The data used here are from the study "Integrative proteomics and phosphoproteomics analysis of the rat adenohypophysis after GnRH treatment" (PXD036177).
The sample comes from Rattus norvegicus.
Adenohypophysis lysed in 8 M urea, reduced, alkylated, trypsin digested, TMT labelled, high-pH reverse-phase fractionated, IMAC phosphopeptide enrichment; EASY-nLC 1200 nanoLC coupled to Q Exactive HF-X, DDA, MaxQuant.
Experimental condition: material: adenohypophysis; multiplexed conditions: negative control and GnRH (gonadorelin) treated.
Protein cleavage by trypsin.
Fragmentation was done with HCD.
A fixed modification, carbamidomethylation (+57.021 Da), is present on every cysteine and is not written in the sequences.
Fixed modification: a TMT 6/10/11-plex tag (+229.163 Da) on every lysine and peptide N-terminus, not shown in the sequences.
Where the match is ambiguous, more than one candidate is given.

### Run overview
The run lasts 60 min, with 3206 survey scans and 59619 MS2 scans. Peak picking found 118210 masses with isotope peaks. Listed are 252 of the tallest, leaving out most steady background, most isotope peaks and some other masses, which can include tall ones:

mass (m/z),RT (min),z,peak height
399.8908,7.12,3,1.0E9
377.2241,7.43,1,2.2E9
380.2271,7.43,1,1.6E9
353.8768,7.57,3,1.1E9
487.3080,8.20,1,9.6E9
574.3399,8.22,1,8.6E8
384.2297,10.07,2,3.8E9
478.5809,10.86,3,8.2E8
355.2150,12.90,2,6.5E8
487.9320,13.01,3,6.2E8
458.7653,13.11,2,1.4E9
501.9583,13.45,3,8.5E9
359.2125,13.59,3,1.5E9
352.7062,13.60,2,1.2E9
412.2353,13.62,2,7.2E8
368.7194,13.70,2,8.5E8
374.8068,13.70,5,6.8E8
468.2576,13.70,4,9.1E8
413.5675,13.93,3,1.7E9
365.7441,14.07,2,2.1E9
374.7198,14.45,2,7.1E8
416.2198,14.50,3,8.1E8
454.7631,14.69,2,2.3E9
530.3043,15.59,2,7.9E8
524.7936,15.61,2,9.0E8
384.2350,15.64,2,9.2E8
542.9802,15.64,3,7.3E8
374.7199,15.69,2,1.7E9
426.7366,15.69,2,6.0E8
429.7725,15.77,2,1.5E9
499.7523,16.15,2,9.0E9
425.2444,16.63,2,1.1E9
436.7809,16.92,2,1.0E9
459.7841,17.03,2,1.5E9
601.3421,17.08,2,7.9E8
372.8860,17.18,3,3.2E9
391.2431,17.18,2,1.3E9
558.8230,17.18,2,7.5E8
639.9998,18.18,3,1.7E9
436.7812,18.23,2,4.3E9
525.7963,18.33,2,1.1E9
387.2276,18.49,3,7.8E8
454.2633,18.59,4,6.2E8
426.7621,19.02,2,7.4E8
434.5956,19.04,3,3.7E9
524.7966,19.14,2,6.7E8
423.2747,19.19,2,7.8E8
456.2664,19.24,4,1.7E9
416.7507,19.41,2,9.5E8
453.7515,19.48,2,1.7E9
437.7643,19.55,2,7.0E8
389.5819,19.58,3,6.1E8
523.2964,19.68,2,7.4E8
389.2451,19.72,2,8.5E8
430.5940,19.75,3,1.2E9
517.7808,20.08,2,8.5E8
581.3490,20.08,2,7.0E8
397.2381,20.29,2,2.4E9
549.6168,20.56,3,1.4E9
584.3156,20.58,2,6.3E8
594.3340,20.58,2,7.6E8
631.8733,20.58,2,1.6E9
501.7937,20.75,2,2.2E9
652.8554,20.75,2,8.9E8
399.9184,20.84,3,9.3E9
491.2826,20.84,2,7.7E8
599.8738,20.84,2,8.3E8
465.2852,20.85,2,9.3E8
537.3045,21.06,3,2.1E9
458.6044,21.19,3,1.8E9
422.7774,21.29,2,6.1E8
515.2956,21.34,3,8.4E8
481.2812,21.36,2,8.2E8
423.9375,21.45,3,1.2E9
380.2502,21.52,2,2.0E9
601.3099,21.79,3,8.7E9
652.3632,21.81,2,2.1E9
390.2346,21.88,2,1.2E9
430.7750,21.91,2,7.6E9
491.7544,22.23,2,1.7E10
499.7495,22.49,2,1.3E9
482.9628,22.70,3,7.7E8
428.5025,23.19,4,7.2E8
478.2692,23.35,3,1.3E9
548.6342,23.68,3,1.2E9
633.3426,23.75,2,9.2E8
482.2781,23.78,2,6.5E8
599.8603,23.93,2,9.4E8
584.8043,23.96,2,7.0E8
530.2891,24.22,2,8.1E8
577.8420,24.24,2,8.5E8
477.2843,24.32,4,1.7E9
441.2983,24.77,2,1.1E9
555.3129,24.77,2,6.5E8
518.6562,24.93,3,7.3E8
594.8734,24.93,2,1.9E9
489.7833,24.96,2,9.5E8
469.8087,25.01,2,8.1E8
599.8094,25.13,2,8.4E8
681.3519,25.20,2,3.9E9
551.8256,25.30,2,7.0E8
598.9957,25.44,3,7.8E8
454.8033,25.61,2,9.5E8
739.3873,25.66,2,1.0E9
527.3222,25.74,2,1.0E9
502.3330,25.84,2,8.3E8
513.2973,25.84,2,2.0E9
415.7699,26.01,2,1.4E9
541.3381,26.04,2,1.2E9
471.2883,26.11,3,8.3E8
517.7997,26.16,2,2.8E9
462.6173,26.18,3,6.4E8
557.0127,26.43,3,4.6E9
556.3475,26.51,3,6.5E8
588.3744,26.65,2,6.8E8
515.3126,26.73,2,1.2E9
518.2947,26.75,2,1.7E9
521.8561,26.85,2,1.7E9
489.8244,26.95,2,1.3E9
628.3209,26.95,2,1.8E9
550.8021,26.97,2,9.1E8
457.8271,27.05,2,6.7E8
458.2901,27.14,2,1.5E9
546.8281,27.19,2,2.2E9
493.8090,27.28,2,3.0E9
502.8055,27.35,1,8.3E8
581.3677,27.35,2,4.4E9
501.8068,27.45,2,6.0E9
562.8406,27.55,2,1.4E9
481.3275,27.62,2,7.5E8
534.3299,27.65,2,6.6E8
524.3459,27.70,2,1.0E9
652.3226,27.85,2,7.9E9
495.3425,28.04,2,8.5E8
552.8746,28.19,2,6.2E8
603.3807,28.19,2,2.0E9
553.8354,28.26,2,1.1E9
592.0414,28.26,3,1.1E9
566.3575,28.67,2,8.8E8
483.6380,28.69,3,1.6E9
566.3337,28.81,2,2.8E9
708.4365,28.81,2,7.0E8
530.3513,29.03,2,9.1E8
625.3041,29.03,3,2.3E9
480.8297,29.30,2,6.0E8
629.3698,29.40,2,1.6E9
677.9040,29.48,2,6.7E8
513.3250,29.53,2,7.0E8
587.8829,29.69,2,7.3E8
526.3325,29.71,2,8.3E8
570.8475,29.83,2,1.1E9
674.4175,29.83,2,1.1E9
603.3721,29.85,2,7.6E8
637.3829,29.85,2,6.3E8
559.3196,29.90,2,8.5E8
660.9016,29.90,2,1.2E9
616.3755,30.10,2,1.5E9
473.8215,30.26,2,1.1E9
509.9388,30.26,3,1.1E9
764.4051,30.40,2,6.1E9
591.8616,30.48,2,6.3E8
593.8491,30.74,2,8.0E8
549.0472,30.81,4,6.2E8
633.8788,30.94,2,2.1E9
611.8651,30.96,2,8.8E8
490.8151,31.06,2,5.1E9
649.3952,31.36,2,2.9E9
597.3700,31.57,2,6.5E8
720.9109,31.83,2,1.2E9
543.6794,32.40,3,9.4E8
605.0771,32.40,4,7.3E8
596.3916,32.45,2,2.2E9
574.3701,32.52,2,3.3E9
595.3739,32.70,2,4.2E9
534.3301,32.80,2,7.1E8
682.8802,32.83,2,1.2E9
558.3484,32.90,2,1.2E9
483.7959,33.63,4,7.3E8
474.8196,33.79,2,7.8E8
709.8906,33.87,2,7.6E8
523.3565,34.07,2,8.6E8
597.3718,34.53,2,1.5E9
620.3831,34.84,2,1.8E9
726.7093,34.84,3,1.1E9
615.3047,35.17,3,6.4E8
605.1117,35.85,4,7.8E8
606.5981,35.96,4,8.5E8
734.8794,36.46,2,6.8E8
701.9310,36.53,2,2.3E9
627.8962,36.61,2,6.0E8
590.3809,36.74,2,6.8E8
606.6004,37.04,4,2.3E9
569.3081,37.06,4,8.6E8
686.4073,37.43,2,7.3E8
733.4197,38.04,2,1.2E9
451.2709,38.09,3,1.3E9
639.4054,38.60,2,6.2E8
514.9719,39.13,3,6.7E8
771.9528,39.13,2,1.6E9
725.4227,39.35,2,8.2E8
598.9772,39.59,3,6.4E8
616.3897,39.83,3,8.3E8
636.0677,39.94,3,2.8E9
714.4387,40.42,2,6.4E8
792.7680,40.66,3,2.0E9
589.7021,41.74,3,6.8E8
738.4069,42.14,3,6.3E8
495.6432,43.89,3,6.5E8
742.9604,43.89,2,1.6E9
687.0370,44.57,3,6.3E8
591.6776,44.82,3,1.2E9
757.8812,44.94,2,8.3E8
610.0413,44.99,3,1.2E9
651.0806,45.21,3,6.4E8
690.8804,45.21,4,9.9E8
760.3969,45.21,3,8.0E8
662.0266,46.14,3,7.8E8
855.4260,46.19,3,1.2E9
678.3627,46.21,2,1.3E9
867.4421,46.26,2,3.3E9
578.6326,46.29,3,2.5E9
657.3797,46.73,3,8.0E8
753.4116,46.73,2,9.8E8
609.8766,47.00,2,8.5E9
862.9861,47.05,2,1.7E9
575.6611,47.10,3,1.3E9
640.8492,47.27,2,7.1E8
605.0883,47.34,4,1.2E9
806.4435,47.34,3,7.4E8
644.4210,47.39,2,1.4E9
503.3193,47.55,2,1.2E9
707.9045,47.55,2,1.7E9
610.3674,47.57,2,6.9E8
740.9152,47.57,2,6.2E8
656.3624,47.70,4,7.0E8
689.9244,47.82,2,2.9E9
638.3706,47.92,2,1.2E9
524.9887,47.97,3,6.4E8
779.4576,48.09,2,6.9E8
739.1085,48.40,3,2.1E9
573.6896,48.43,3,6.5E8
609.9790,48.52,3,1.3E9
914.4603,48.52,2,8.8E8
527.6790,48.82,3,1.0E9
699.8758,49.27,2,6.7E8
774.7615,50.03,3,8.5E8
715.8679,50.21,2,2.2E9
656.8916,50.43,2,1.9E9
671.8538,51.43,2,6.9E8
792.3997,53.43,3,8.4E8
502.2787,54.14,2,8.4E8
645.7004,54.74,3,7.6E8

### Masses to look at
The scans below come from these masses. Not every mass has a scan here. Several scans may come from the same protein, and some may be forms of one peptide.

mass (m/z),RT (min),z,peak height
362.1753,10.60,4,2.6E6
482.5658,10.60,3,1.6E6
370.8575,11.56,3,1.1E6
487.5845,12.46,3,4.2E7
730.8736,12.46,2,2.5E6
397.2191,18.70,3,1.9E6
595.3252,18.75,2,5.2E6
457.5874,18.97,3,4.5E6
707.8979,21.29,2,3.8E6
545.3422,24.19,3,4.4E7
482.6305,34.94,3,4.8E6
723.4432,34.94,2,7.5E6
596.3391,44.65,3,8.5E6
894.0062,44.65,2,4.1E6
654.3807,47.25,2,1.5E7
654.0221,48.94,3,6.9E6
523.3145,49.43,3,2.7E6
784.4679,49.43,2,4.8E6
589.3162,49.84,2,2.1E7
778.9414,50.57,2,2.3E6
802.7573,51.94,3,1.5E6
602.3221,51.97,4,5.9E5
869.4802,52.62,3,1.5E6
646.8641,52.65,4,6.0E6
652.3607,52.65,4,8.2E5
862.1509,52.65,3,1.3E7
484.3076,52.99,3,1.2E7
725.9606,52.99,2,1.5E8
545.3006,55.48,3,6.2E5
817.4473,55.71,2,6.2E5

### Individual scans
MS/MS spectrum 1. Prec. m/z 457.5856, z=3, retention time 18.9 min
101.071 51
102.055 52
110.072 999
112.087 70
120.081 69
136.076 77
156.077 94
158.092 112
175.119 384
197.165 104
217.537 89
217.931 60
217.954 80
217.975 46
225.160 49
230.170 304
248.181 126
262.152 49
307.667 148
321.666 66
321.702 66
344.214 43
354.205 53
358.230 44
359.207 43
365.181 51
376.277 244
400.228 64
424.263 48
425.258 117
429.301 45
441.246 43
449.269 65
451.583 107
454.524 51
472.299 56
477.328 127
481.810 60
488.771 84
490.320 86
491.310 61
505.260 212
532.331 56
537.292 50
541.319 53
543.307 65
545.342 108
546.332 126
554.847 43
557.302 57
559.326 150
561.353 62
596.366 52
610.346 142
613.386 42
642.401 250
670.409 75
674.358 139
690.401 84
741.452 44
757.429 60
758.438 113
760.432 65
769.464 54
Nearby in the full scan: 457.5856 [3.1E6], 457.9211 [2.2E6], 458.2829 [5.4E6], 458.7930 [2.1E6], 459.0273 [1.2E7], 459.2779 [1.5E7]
Putative peptide: GMSHSPSVALR
Estimated probability: 0.95
Competing matches: none close
Source protein: Prospero homeobox 1 (Prox1, A0A8I6A8R7)
Peak annotations: immonium H 110.072 | immonium R-NH3 112.087 | y1-NH3 158.092 | y1 175.119 | tag ion 230.170 | b4++ 321.666 | y6++ 321.702 | b5++ 365.181 | b2-H2O 400.228 | precursor-H2O+++ 451.583 | b3 505.260 | y5 545.342 | y6 642.401

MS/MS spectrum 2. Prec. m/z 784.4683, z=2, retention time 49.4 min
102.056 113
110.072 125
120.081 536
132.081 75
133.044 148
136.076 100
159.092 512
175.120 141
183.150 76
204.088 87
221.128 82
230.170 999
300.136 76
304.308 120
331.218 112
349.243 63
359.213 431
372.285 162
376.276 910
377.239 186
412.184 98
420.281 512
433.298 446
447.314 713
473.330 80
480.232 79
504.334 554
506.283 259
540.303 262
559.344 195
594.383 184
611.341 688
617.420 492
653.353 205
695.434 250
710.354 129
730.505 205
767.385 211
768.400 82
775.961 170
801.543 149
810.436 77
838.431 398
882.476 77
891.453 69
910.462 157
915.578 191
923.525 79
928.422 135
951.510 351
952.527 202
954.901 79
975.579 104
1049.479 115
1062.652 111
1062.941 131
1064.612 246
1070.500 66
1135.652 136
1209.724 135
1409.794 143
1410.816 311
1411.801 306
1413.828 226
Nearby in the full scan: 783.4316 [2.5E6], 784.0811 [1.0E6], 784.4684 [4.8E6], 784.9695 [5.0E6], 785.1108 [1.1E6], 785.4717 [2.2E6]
Putative peptide: EFFNAIIAGK
Estimated probability: 0.99
Competing matches: none close
Source protein: Prospero homeobox 1 (Prox1, A0A8I6A8R7)
Peak annotations: immonium E 102.056 | immonium F 120.081 | tag ion 230.170 | a1 331.218 | b1 359.213 | y1 376.276 | y2 433.298 | y3 504.334 | b2 506.283 | y4 617.420 | b3 653.353 | y5 730.505 | b4 767.385 | precursor-NH3++ 775.961 | y6 801.543 | a5 810.436 | b5 838.431 | y7 915.578 | a6 923.525 | b6 951.510 | y8 1062.652 | b7 1064.612 | b8 1135.652 | y9 1209.724

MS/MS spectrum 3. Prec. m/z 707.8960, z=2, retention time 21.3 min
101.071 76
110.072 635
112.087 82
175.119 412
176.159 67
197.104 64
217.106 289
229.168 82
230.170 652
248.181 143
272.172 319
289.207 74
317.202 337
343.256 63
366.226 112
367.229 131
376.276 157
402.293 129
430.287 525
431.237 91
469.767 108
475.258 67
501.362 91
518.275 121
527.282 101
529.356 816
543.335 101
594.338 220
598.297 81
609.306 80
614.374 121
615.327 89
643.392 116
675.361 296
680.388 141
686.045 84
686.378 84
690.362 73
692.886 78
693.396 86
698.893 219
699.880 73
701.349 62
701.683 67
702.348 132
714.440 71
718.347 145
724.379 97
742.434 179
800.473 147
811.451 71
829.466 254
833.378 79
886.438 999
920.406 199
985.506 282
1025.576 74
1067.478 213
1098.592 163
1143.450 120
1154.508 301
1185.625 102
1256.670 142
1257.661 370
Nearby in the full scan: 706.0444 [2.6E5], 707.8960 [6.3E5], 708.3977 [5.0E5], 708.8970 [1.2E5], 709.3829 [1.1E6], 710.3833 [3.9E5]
Putative peptide: SIVPSSPQSQR
Estimated probability: 0.99
Competing matches: none close
Source protein: Stromal interaction molecule 2 (Stim2, A0A8I6A6S4)
Peak annotations: immonium Q 101.071 | immonium R-NH3 112.087 | y1 175.119 | tag ion 230.170 | a1 289.207 | b1 317.202 | a2 402.293 | b2 430.287 | a3 501.362 | b3 529.356 | y5-NH3 598.297 | y5 615.327 | precursor-H2O++ 698.893 | y6 702.348 | b6 800.473 | y8 886.438 | y9 985.506 | b8 1025.576 | y10 1098.592

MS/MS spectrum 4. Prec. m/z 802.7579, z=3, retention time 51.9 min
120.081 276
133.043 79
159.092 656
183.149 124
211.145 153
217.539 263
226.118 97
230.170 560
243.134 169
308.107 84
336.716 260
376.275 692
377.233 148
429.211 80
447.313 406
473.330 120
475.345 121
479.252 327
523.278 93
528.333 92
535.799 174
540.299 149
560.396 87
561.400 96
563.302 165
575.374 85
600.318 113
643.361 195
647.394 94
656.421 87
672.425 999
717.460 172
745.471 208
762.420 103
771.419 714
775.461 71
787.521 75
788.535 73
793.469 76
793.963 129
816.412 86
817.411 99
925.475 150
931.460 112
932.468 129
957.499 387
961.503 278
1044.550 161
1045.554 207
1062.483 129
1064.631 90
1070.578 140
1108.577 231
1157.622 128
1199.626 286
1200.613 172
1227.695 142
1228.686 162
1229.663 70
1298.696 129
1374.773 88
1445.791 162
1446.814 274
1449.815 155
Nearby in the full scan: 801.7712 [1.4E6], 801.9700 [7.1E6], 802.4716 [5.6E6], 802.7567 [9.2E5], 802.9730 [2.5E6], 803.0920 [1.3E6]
Putative peptide: AAGVDQWLEVFCEPQAK
Estimated probability: 0.99
Competing matches: none close
Source protein: XPC complex subunit, DNA damage recognition and repair factor (Xpc, D4A3D8)
Peak annotations: immonium F 120.081 | immonium C(cam) 133.043 | immonium W 159.092 | int. PQ 226.118 | tag ion 230.170 | int. LE 243.134 | int. FC 308.107 | y4++ 336.716 | y1 376.275 | int. WLE 429.211 | y2 447.313 | b4 528.333 | y3 575.374 | b5 643.361 | y4 672.425 | b6 771.419 | y13-NH3++ 931.460 | b7 957.499 | y6 961.503 | b8 1070.578 | b9 1199.626 | b10 1298.696

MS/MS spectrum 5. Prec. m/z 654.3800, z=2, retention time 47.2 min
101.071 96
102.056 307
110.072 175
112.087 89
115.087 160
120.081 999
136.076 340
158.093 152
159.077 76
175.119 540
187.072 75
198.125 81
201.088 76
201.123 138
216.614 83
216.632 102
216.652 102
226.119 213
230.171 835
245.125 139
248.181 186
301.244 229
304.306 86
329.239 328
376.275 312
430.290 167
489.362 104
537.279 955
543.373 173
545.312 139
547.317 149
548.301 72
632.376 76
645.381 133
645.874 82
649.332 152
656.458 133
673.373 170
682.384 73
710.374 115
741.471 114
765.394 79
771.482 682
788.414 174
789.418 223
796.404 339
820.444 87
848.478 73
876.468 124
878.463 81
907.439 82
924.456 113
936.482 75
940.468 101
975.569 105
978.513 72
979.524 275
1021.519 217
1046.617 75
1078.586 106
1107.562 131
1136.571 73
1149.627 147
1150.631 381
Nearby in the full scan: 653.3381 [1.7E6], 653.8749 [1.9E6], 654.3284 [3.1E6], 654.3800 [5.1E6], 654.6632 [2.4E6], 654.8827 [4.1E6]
Putative peptide: VTLLDFGASR
Estimated probability: 0.99
Competing matches: none close
Source protein: Atypical kinase COQ8B, mitochondrial (Coq8b, Q6AY19)
Peak annotations: immonium R-NH3 112.087 | immonium F 120.081 | y1-NH3 158.093 | int. AS 159.077 | y1 175.119 | tag ion 230.171 | y2-NH3 245.125 | a1 301.244 | b1 329.239 | b2 430.290 | y5 537.279 | b3 543.373 | precursor-H2O++ 645.381 | precursor-NH3++ 645.874 | b4 656.458 | y7 765.394 | b5 771.482 | y8 878.463 | b7 975.569 | y9 979.524 | b8 1046.617

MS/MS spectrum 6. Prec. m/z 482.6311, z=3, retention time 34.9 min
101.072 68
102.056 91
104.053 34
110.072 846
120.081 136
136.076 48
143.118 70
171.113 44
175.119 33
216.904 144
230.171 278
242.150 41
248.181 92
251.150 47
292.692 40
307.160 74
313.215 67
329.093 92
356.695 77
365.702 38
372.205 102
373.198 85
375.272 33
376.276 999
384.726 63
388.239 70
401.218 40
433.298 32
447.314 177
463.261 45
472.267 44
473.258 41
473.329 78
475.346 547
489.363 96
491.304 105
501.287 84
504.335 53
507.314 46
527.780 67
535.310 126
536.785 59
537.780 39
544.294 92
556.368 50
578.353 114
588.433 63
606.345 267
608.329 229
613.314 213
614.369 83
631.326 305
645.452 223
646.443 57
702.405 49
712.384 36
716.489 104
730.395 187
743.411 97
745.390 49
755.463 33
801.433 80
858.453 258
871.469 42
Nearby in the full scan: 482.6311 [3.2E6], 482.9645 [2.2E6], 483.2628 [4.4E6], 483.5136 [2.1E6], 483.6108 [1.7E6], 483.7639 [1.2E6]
Putative peptide: ENASVAGLVK
Estimated probability: 0.99
Competing matches: none close
Source protein: FAS-associated death domain protein (Fadd, Q8R2E7)
Peak annotations: immonium E 102.056 | tag ion 230.171 | int. AGL 242.150 | y1 376.276 | b2 473.258 | y2 475.346 | b3 544.294 | y3 588.433 | b4-H2O 613.314 | b4 631.326 | y4 645.452 | a5 702.405 | b5-H2O 712.384 | y5 716.489 | b5 730.395 | b6 801.433 | b7 858.453

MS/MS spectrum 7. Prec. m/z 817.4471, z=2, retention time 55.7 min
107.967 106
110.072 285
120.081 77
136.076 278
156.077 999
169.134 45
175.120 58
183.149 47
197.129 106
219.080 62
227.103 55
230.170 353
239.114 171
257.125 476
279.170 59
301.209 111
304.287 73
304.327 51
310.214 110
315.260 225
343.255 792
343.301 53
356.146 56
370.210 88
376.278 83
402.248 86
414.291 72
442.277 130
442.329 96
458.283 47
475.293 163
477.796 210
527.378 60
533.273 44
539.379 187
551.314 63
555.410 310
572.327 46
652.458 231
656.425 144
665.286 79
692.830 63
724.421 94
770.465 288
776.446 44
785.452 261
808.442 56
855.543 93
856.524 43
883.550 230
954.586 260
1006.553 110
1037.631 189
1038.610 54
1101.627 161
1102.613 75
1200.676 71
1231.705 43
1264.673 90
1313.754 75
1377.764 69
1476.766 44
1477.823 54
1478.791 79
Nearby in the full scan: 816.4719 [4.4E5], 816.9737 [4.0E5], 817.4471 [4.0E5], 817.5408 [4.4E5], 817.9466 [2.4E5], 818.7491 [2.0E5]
Putative peptide: ALLENIAM(ox)YLTH
Estimated probability: 0.99
Competing matches: none close
Source protein: Cysteine--tRNA ligase, cytoplasmic (Cars1, A6HYC6)
Peak annotations: immonium H 110.072 | immonium Y 136.076 | y1 156.077 | int. AM(ox) 219.080 | tag ion 230.170 | y2-H2O 239.114 | y2 257.125 | b1 301.209 | y3 370.210 | b2 414.291 | b3 527.378 | y4 533.273 | b4 656.425 | b5 770.465 | precursor-CH4SO++ 785.452 | precursor-H2O++ 808.442 | b6 883.550 | b7 954.586 | b8 1101.627 | b9 1264.673 | b10 1377.764

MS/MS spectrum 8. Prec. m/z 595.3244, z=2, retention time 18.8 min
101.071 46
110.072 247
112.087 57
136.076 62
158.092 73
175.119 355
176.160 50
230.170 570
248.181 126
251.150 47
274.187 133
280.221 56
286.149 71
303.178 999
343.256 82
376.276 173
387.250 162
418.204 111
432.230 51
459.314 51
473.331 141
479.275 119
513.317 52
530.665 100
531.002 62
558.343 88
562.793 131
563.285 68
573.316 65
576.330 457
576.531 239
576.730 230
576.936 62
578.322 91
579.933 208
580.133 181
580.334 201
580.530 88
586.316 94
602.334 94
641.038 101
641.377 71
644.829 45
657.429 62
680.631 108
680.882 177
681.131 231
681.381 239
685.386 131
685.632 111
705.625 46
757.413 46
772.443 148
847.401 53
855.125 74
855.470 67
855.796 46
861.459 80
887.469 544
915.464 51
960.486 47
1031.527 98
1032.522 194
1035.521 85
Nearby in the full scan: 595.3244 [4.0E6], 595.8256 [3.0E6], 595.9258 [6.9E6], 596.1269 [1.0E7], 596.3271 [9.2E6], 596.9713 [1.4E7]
Putative peptide: LNTVDDQR
Estimated probability: 0.98
Competing matches: none close
Source protein: Partitioning defective 3 homolog (Pard3, Q9Z340)
Peak annotations: immonium Q 101.071 | immonium R-NH3 112.087 | y1-NH3 158.092 | y1 175.119 | tag ion 230.170 | y2-NH3 286.149 | y2 303.178 | b1 343.256 | y3 418.204 | b3 558.343 | precursor-H2O++ 586.316 | b5 772.443 | y7 847.401 | b6 887.469

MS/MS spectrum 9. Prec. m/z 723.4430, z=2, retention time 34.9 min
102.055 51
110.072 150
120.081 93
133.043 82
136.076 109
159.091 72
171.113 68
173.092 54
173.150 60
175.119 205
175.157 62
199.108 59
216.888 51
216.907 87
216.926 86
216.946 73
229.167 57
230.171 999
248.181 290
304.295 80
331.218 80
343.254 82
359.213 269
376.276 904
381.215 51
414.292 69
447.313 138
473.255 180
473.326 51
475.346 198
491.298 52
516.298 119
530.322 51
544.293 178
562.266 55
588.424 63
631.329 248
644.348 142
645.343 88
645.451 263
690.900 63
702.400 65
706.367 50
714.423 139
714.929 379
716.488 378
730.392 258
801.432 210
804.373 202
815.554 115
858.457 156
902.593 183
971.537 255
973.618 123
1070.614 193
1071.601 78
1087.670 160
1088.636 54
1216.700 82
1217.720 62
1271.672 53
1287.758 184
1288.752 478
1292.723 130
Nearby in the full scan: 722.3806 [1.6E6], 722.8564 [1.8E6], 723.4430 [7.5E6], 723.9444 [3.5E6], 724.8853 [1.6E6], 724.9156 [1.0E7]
Same neutral mass as scan 6, at another charge and at about the same time. Recurring here: scan 6's b5, b6, b7, y1, y2, y3, y4 and y5.
Putative peptide: ENASVAGLVK
Estimated probability: 0.99
Competing matches: none close
Source protein: FAS-associated death domain protein (Fadd, Q8R2E7)
Peak annotations: immonium E 102.055 | int. VA 171.113 | tag ion 230.171 | a1 331.218 | b1 359.213 | y1 376.276 | b2 473.255 | y2 475.346 | a3 516.298 | b3 544.293 | y3 588.424 | b4 631.329 | y4 645.451 | a5 702.400 | precursor-NH3++ 714.929 | y5 716.488 | b5 730.392 | b6 801.432 | y6 815.554 | b7 858.457 | y7 902.593 | b8 971.537 | y8 973.618 | b9 1070.614 | y9 1087.670

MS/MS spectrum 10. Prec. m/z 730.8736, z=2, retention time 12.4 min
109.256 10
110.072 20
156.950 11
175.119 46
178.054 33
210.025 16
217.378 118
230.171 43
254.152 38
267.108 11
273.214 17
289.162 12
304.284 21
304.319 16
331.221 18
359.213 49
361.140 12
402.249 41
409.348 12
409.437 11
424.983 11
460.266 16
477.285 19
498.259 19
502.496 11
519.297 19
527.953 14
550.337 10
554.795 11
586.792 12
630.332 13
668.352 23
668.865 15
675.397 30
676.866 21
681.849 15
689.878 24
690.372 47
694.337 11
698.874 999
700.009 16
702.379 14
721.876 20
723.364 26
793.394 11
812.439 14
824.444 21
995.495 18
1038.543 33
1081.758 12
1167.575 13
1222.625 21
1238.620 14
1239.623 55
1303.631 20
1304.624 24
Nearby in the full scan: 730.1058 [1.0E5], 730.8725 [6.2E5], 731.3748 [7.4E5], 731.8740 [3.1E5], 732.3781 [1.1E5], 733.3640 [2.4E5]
Putative peptide: ETSM(ox)VHELNR
Estimated probability: 0.90
Competing matches: none close
Source protein: Protein transport protein Sec61 subunit alpha isoform 1 (Sec61a1, P61621)
Peak annotations: immonium H 110.072 | y1 175.119 | tag ion 230.171 | y2 289.162 | a1 331.221 | b1 359.213 | y3 402.249 | b2 460.266 | a3 519.297 | b8++ 586.792 | b4-CH4SO 630.332 | y5 668.352 | b4 694.337 | precursor-CH4SO++ 698.874 | precursor-H2O++ 721.876 | b5 793.394 | b7-CH4SO 995.495 | b9-CH4SO 1222.625

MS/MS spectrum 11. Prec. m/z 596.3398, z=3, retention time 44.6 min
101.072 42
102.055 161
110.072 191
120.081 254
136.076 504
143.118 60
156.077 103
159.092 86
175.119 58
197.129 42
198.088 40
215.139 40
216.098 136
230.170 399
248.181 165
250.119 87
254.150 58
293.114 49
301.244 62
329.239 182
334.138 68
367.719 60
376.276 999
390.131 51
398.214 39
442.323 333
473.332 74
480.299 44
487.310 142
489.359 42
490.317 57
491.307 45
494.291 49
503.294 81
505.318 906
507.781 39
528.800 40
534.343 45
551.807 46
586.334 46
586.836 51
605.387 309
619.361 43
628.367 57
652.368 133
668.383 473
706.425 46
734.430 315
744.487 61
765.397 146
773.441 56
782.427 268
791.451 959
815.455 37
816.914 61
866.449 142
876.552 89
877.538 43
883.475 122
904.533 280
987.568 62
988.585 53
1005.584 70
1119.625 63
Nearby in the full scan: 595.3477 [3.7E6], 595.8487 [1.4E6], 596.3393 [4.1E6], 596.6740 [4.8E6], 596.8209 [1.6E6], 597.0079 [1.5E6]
Putative peptide: VIYEGLTNYEK
Estimated probability: 0.99
Competing matches: none close
Source protein: Transformation/transcription domain-associated protein (Trrap, A0ABK0M266)
Peak annotations: immonium E 102.055 | immonium Y 136.076 | int. LT-H2O 197.129 | int. TN-H2O 198.088 | int. LT 215.139 | int. TN 216.098 | tag ion 230.170 | int. YE 293.114 | a1 301.244 | b1 329.239 | y1 376.276 | b2 442.323 | y2-H2O 487.310 | y2 505.318 | b3 605.387 | y3 668.383 | b4 734.430 | y4-NH3 765.397 | b5-H2O 773.441 | y4 782.427 | b5 791.451 | y5-NH3 866.449 | y5 883.475 | b6 904.533 | b7-H2O 987.568 | b7 1005.584 | b8 1119.625

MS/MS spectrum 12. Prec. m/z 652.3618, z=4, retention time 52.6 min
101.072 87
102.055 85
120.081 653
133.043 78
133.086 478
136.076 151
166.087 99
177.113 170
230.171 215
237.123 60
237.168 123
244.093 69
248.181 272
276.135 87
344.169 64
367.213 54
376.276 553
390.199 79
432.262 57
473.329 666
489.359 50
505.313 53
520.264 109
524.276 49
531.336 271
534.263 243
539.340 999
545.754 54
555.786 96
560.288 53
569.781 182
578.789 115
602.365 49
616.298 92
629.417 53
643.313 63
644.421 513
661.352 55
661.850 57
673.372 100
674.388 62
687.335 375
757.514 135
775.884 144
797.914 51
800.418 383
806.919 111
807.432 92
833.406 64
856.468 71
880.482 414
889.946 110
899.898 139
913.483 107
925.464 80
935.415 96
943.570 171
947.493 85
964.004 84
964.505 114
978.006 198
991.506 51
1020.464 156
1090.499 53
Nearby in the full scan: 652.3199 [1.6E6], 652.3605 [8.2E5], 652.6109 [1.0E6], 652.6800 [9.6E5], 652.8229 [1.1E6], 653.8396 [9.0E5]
Putative peptide: TTVLLADINDFGTVNEIYK with a sodium ion in place of a proton (+21.982 Da); the site is not settled
Estimated probability: 0.90
Competing matches: none close
Source protein: 2-iminobutanoate/2-iminopropanoate deaminase (Rida, P52759)
Peak annotations: immonium E 102.055 | immonium F 120.081 | immonium Y 136.076 | tag ion 230.171 | y1 376.276 | b2 432.262 | b3 531.336 | y2 539.340 | b4 644.421 | y11++ 775.884 | y13++ 889.946 | y14++ 925.464 | b7 943.570

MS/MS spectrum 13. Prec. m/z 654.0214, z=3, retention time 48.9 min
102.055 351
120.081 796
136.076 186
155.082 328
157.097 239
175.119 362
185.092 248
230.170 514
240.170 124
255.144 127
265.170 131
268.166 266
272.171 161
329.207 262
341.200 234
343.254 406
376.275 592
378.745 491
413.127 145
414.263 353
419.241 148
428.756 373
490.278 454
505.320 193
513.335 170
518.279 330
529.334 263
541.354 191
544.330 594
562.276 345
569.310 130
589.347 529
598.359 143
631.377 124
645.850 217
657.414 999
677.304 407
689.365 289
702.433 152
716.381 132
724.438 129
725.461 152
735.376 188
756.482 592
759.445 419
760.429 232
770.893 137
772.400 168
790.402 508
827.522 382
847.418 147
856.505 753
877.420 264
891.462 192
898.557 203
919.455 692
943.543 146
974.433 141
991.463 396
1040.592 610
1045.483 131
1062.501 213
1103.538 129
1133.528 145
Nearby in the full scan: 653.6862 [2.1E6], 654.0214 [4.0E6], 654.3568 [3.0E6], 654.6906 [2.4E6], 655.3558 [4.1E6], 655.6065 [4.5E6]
Putative peptide: VNTLVAAANSLDNLCR
Estimated probability: 0.99
Competing matches: none close
Source protein: Transformation/transcription domain-associated protein (Trrap, A0ABK0M266)
Peak annotations: y1 175.119 | tag ion 230.170 | b3 544.330 | y4 562.276 | b4 657.414 | y5 677.304 | b5 756.482 | b6 827.522 | y7 877.420 | b7 898.557 | y8-NH3 974.433 | y8 991.463 | y9-NH3 1045.483 | y9 1062.501 | y10 1133.528
Likely interfering peptide: IWCTEPSPGIVAFPR (3+), giving y2 272.171 | y3 419.241 | y4 490.278 | b2 529.334 | y5 589.347 | b3 689.365 | y6 702.433 | y8 856.505 | b5 919.455 | y9 943.543 | y10 1040.592 | b7 1103.538

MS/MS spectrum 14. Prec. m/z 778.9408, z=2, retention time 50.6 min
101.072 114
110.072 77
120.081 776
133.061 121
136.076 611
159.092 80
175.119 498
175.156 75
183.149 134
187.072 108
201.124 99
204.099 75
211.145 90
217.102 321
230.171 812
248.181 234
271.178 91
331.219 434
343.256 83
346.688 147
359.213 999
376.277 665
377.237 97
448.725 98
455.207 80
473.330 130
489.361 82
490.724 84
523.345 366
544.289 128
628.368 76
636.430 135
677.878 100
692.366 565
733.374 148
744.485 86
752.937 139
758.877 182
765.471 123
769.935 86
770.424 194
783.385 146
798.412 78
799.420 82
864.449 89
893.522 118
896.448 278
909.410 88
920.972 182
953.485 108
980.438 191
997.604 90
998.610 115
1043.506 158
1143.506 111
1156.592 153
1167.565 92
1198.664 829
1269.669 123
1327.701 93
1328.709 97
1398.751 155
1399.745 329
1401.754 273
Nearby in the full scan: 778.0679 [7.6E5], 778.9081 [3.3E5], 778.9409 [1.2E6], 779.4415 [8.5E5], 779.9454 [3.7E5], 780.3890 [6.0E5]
Putative peptide: EPYNYFLLLR
Estimated probability: 0.99
Competing matches: none close
Source protein: Transformation/transcription domain-associated protein (Trrap, A0ABK0M266)
Peak annotations: immonium F 120.081 | immonium Y 136.076 | y1 175.119 | tag ion 230.171 | y2-NH3 271.178 | b1 359.213 | b4 733.374 | precursor-H2O++ 769.935 | precursor-NH3++ 770.424 | b6 1043.506 | b7 1156.592 | y9 1198.664 | b8 1269.669

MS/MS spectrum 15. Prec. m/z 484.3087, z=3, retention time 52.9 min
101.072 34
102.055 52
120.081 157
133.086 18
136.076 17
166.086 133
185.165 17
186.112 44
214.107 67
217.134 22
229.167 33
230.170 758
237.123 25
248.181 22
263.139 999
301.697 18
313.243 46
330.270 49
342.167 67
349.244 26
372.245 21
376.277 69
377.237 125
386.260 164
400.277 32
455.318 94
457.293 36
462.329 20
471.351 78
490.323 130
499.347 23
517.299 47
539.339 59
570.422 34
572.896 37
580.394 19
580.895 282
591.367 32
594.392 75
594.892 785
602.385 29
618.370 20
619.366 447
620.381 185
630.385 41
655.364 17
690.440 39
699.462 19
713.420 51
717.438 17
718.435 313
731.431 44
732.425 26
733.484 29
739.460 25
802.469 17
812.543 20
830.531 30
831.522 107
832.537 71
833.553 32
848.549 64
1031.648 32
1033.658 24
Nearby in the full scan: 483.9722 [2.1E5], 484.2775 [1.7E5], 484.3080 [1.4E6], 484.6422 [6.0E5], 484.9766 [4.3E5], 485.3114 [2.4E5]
Putative peptide: FLEVIKPF
Estimated probability: 0.99
Competing matches: none close
Source protein: Protein transport protein Sec61 subunit alpha isoform 1 (Sec61a1, P61621)
Peak annotations: immonium E 102.055 | immonium F 120.081 | y1 166.086 | tag ion 230.170 | y2 263.139 | a1 349.244 | b1 377.237 | int. KP 455.318 | a2 462.329 | int. IK 471.351 | b2 490.323 | int. VIK 570.422 | a3 591.367 | b6++ 594.892 | y3-H2O 602.385 | b3 619.366 | a4 690.440 | int. EVIK 699.462 | b4 718.435 | y4 733.484 | b5 831.522

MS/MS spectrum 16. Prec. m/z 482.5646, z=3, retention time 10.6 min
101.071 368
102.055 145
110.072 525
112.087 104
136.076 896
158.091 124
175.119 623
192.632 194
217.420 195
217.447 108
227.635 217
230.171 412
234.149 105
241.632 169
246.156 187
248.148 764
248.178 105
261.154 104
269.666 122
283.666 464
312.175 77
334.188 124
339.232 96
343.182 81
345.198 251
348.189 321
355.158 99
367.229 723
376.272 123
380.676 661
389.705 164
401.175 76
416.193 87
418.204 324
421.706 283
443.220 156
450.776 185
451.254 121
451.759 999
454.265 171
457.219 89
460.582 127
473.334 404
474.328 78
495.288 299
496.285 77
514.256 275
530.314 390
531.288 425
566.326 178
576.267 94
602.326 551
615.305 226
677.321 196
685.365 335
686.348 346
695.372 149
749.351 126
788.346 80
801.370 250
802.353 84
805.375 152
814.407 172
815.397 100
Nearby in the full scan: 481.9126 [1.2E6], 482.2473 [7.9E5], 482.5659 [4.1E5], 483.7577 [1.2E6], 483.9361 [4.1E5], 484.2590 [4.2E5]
Putative peptide: DHYDATAMHR
Estimated probability: 0.99
Competing matches: none close
Source protein: 26S proteasome non-ATPase regulatory subunit 10 (Psmd10, A0A8I5ZXW8)
Peak annotations: immonium H 110.072 | immonium R-NH3 112.087 | immonium Y 136.076 | y1-NH3 158.091 | y1 175.119 | tag ion 230.171 | b2++ 241.632 | y2 312.175 | b1 345.198 | b4++ 380.676 | b5++ 416.193 | y3 443.220 | a2 454.265 | y4 514.256 | y5 615.305 | y6 686.348 | y7 801.370
Likely interfering peptide: HQAEM(ox)ALNER (3+), giving y3 418.204 | b2 495.288 | y4 531.288 | b3 566.326 | y5 602.326 | b4 695.372

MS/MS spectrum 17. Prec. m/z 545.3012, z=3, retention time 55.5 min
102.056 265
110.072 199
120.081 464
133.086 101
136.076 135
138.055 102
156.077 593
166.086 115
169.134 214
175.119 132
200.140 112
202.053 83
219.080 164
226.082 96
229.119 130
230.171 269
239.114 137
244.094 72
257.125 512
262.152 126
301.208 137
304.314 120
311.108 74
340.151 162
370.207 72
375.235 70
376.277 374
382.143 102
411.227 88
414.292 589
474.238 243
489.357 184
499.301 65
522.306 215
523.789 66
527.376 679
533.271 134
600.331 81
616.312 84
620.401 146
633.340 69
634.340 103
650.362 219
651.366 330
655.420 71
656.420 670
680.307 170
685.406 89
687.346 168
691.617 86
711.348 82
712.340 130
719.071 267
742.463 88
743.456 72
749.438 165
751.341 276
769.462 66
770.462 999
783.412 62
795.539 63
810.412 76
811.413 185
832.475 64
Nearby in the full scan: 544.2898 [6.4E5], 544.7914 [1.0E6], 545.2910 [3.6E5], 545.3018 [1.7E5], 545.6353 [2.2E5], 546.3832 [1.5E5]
The same neutral mass as scan 7, at another charge and at about the same time. Shared peaks include that scan's b2, b3, b4, b5, y1, y2, y3 and y4.
Putative peptide: ALLENIAM(ox)YLTH
Estimated probability: 0.99
Competing matches: none close
Source protein: Cysteine--tRNA ligase, cytoplasmic (Cars1, A6HYC6)
Peak annotations: immonium E 102.056 | immonium H 110.072 | immonium Y 136.076 | y1 156.077 | int. AM(ox) 219.080 | int. EN-H2O 226.082 | tag ion 230.171 | y2-H2O 239.114 | int. EN 244.094 | y2 257.125 | b1 301.208 | int. M(ox)Y 311.108 | y3 370.207 | int. AM(ox)Y 382.143 | b2 414.292 | b3 527.376 | y4 533.271 | y5-CH4SO 616.312 | b4 656.420 | y5 680.307 | y6-CH4SO 687.346 | a5 742.463 | y6 751.341 | b5 770.462

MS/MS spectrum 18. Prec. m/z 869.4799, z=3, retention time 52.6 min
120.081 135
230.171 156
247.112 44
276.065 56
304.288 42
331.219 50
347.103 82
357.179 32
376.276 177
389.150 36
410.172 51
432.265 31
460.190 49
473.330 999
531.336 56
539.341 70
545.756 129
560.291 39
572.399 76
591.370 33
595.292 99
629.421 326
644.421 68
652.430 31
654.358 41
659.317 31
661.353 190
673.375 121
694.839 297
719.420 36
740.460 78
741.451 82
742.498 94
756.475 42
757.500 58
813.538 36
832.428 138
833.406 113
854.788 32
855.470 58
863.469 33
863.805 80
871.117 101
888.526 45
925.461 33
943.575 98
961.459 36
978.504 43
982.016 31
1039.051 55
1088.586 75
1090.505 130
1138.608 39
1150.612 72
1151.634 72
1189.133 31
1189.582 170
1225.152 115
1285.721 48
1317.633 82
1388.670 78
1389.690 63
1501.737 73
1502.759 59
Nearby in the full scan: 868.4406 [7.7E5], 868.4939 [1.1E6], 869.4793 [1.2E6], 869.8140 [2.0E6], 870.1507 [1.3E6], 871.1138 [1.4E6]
Same neutral mass and time as scan 12, whose b2, b3, b4, b7, y2 and y14++ are here too. So this is probably the same peptide, though this scan can't settle it alone.
Putative peptide: no reliable match

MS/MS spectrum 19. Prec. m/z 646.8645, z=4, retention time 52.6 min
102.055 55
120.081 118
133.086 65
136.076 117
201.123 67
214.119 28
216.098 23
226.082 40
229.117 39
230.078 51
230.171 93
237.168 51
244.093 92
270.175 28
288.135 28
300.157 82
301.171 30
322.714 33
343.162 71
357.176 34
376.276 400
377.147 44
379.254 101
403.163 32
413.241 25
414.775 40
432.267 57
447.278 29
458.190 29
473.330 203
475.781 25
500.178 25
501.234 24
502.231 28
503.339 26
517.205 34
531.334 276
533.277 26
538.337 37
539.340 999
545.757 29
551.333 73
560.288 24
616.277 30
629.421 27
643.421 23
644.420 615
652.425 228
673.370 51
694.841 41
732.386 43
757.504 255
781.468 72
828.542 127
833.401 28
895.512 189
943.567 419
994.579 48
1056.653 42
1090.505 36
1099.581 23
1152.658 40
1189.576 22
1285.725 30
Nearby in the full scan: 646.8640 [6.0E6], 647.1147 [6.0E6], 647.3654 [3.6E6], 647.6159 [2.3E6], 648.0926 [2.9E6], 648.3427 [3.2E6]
Against scan 12, this peptide measures about 21.99 Da lighter. Shared peaks include scan 12's b2, b3, b4, b7, y1 and y2.
Putative peptide: TTVLLADINDFGTVNEIYK
Estimated probability: 0.99
Competing matches: none close
Source protein: 2-iminobutanoate/2-iminopropanoate deaminase (Rida, P52759)
Peak annotations: immonium E 102.055 | immonium F 120.081 | immonium Y 136.076 | int. TV 201.123 | int. VN 214.119 | int. NE-CO 216.098 | int. NE-H2O 226.082 | int. DI 229.117 | int. ND 230.078 | tag ion 230.171 | int. NE 244.093 | y2++ 270.175 | int. LAD 300.157 | int. DIN 343.162 | int. NEI 357.176 | y1 376.276 | int. NDF 377.147 | int. LLAD 413.241 | b2 432.267 | int. DIND 458.190 | a3 503.339 | b3 531.334 | y2 539.340 | b4 644.420 | y3 652.425 | b5 757.504 | y4 781.468 | b6 828.542 | y5 895.512 | b7 943.567 | y6 994.579 | b8 1056.653 | y8 1152.658 | b10 1285.725

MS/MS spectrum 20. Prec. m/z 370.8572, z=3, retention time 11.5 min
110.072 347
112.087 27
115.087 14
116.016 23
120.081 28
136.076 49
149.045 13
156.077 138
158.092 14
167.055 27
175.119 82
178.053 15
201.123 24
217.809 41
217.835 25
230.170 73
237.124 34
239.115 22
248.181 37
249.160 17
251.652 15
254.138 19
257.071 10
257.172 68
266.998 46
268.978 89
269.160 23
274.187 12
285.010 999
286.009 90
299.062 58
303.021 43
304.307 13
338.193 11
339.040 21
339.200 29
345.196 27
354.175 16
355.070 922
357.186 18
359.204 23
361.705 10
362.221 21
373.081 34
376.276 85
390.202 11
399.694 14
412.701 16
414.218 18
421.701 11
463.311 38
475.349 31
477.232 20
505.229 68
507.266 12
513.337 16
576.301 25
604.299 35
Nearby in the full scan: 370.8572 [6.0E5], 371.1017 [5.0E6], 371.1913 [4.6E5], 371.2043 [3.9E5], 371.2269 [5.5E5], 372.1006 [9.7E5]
Putative peptide: DCVHTLH
Estimated probability: 0.50
Competing matches: none close
Source protein: XPC complex subunit, DNA damage recognition and repair factor (Xpc, D4A3D8), if the peptide is right
Peak annotations: immonium H 110.072 | y1 156.077 | tag ion 230.170 | y4++ 254.138 | y2 269.160 | b1 345.196 | b5-H2O++ 412.701 | b5++ 421.701 | a2 477.232 | b2 505.229 | y4 507.266 | a3 576.301 | b3 604.299

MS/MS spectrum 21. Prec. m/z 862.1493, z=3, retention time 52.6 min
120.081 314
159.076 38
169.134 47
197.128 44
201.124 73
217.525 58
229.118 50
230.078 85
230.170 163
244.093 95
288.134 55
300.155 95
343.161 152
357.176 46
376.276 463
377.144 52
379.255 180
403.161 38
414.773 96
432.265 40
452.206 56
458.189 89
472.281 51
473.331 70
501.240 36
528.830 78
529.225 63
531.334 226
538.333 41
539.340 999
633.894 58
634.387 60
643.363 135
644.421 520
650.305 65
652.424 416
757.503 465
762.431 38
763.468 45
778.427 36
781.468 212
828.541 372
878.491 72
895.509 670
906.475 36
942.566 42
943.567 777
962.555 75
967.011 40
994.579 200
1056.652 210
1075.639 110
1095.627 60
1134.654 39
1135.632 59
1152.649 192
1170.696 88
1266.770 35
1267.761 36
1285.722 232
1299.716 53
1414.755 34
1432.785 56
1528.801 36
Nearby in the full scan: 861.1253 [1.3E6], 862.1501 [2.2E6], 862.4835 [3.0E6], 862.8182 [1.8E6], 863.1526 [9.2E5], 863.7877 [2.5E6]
Same neutral mass as scan 19, at another charge and at about the same time. Shared peaks include that scan's b10, y1, y2, y3, y4, y5, y6 and y8.
Putative peptide: TTVLLADINDFGTVNEIYK
Estimated probability: 0.99
Competing matches: none close
Source protein: 2-iminobutanoate/2-iminopropanoate deaminase (Rida, P52759)
Peak annotations: immonium F 120.081 | int. GT 159.076 | int. TV 201.124 | int. DI 229.118 | int. ND 230.078 | tag ion 230.170 | int. NE 244.093 | int. LAD 300.155 | int. DIN 343.161 | int. NEI 357.176 | y1 376.276 | int. NDF 377.144 | b2 432.265 | int. DIND 458.189 | b3 531.334 | y2 539.340 | b4 644.421 | y3 652.424 | b5 757.503 | y4 781.468 | b6 828.541 | y5-NH3 878.491 | y5 895.509 | b7 943.567 | y6 994.579 | b8 1056.652 | y7 1095.627 | y8-NH3 1135.632 | y8 1152.649 | b9 1170.696 | b10 1285.722 | y9 1299.716 | y10 1414.755 | b11 1432.785

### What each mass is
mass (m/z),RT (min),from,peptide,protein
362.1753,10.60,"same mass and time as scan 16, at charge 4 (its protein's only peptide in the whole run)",DHYDATAMHR,Psmd10 (rests on one peptide)
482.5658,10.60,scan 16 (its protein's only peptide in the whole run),DHYDATAMHR,Psmd10 (rests on one peptide)
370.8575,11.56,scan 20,DCVHTLH (only a guess),"Xpc, if the peptide is right"
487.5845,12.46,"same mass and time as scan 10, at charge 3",ETSM(ox)VHELNR,Sec61a1
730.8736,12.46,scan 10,ETSM(ox)VHELNR,Sec61a1
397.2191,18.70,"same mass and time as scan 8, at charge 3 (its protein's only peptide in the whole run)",LNTVDDQR,Pard3 (rests on one peptide)
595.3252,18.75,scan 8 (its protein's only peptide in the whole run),LNTVDDQR,Pard3 (rests on one peptide)
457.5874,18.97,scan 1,GMSHSPSVALR,Prox1
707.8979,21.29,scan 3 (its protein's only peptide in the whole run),SIVPSSPQSQR,Stim2 (rests on one peptide)
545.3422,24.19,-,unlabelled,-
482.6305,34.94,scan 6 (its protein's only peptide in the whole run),ENASVAGLVK,Fadd (rests on one peptide)
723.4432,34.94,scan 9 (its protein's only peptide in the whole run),ENASVAGLVK,Fadd (rests on one peptide)
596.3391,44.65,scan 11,VIYEGLTNYEK,Trrap
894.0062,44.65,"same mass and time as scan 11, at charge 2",VIYEGLTNYEK,Trrap
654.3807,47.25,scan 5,VTLLDFGASR,Coq8b
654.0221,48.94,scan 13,VNTLVAAANSLDNLCR,Trrap
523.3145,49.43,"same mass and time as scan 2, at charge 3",EFFNAIIAGK,Prox1
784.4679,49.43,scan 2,EFFNAIIAGK,Prox1
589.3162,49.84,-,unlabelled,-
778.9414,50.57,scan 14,EPYNYFLLLR,Trrap
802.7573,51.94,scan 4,AAGVDQWLEVFCEPQAK,Xpc
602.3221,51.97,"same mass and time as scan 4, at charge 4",AAGVDQWLEVFCEPQAK,Xpc
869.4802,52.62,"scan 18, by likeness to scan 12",TTVLLADINDFGTVNEIYK with a sodium ion in place of a proton (+21.982 Da); the site is not settled,Rida
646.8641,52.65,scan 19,TTVLLADINDFGTVNEIYK,Rida
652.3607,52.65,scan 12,"TTVLLADINDFGTVNEIYK and a sodium ion in place of a proton (+21.982 Da), position not fixed by the fragments",Rida
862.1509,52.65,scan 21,TTVLLADINDFGTVNEIYK,Rida
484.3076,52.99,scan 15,FLEVIKPF,Sec61a1
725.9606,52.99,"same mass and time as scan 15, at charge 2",FLEVIKPF,Sec61a1
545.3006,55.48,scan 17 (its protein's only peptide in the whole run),ALLENIAM(ox)YLTH,Cars1 (rests on one peptide)
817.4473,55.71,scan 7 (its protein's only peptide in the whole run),ALLENIAM(ox)YLTH,Cars1 (rests on one peptide)

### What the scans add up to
- Scans 1 and 2: 2 peptides of Prospero homeobox 1 (Prox1, A0A8I6A8R7). These scans cover residues 92-102 and 582-591 of its 628 residues.
- Scans 10 and 15: 2 peptides of Protein transport protein Sec61 subunit alpha isoform 1 (Sec61a1, P61621). These scans cover residues 5-12 and 406-415 of its 476 residues.
- Scans 11, 13 and 14: 3 peptides of Transformation/transcription domain-associated protein (Trrap, A0ABK0M266). These scans cover residues 753-762, 2255-2265 and 3875-3890 of its 3899 residues.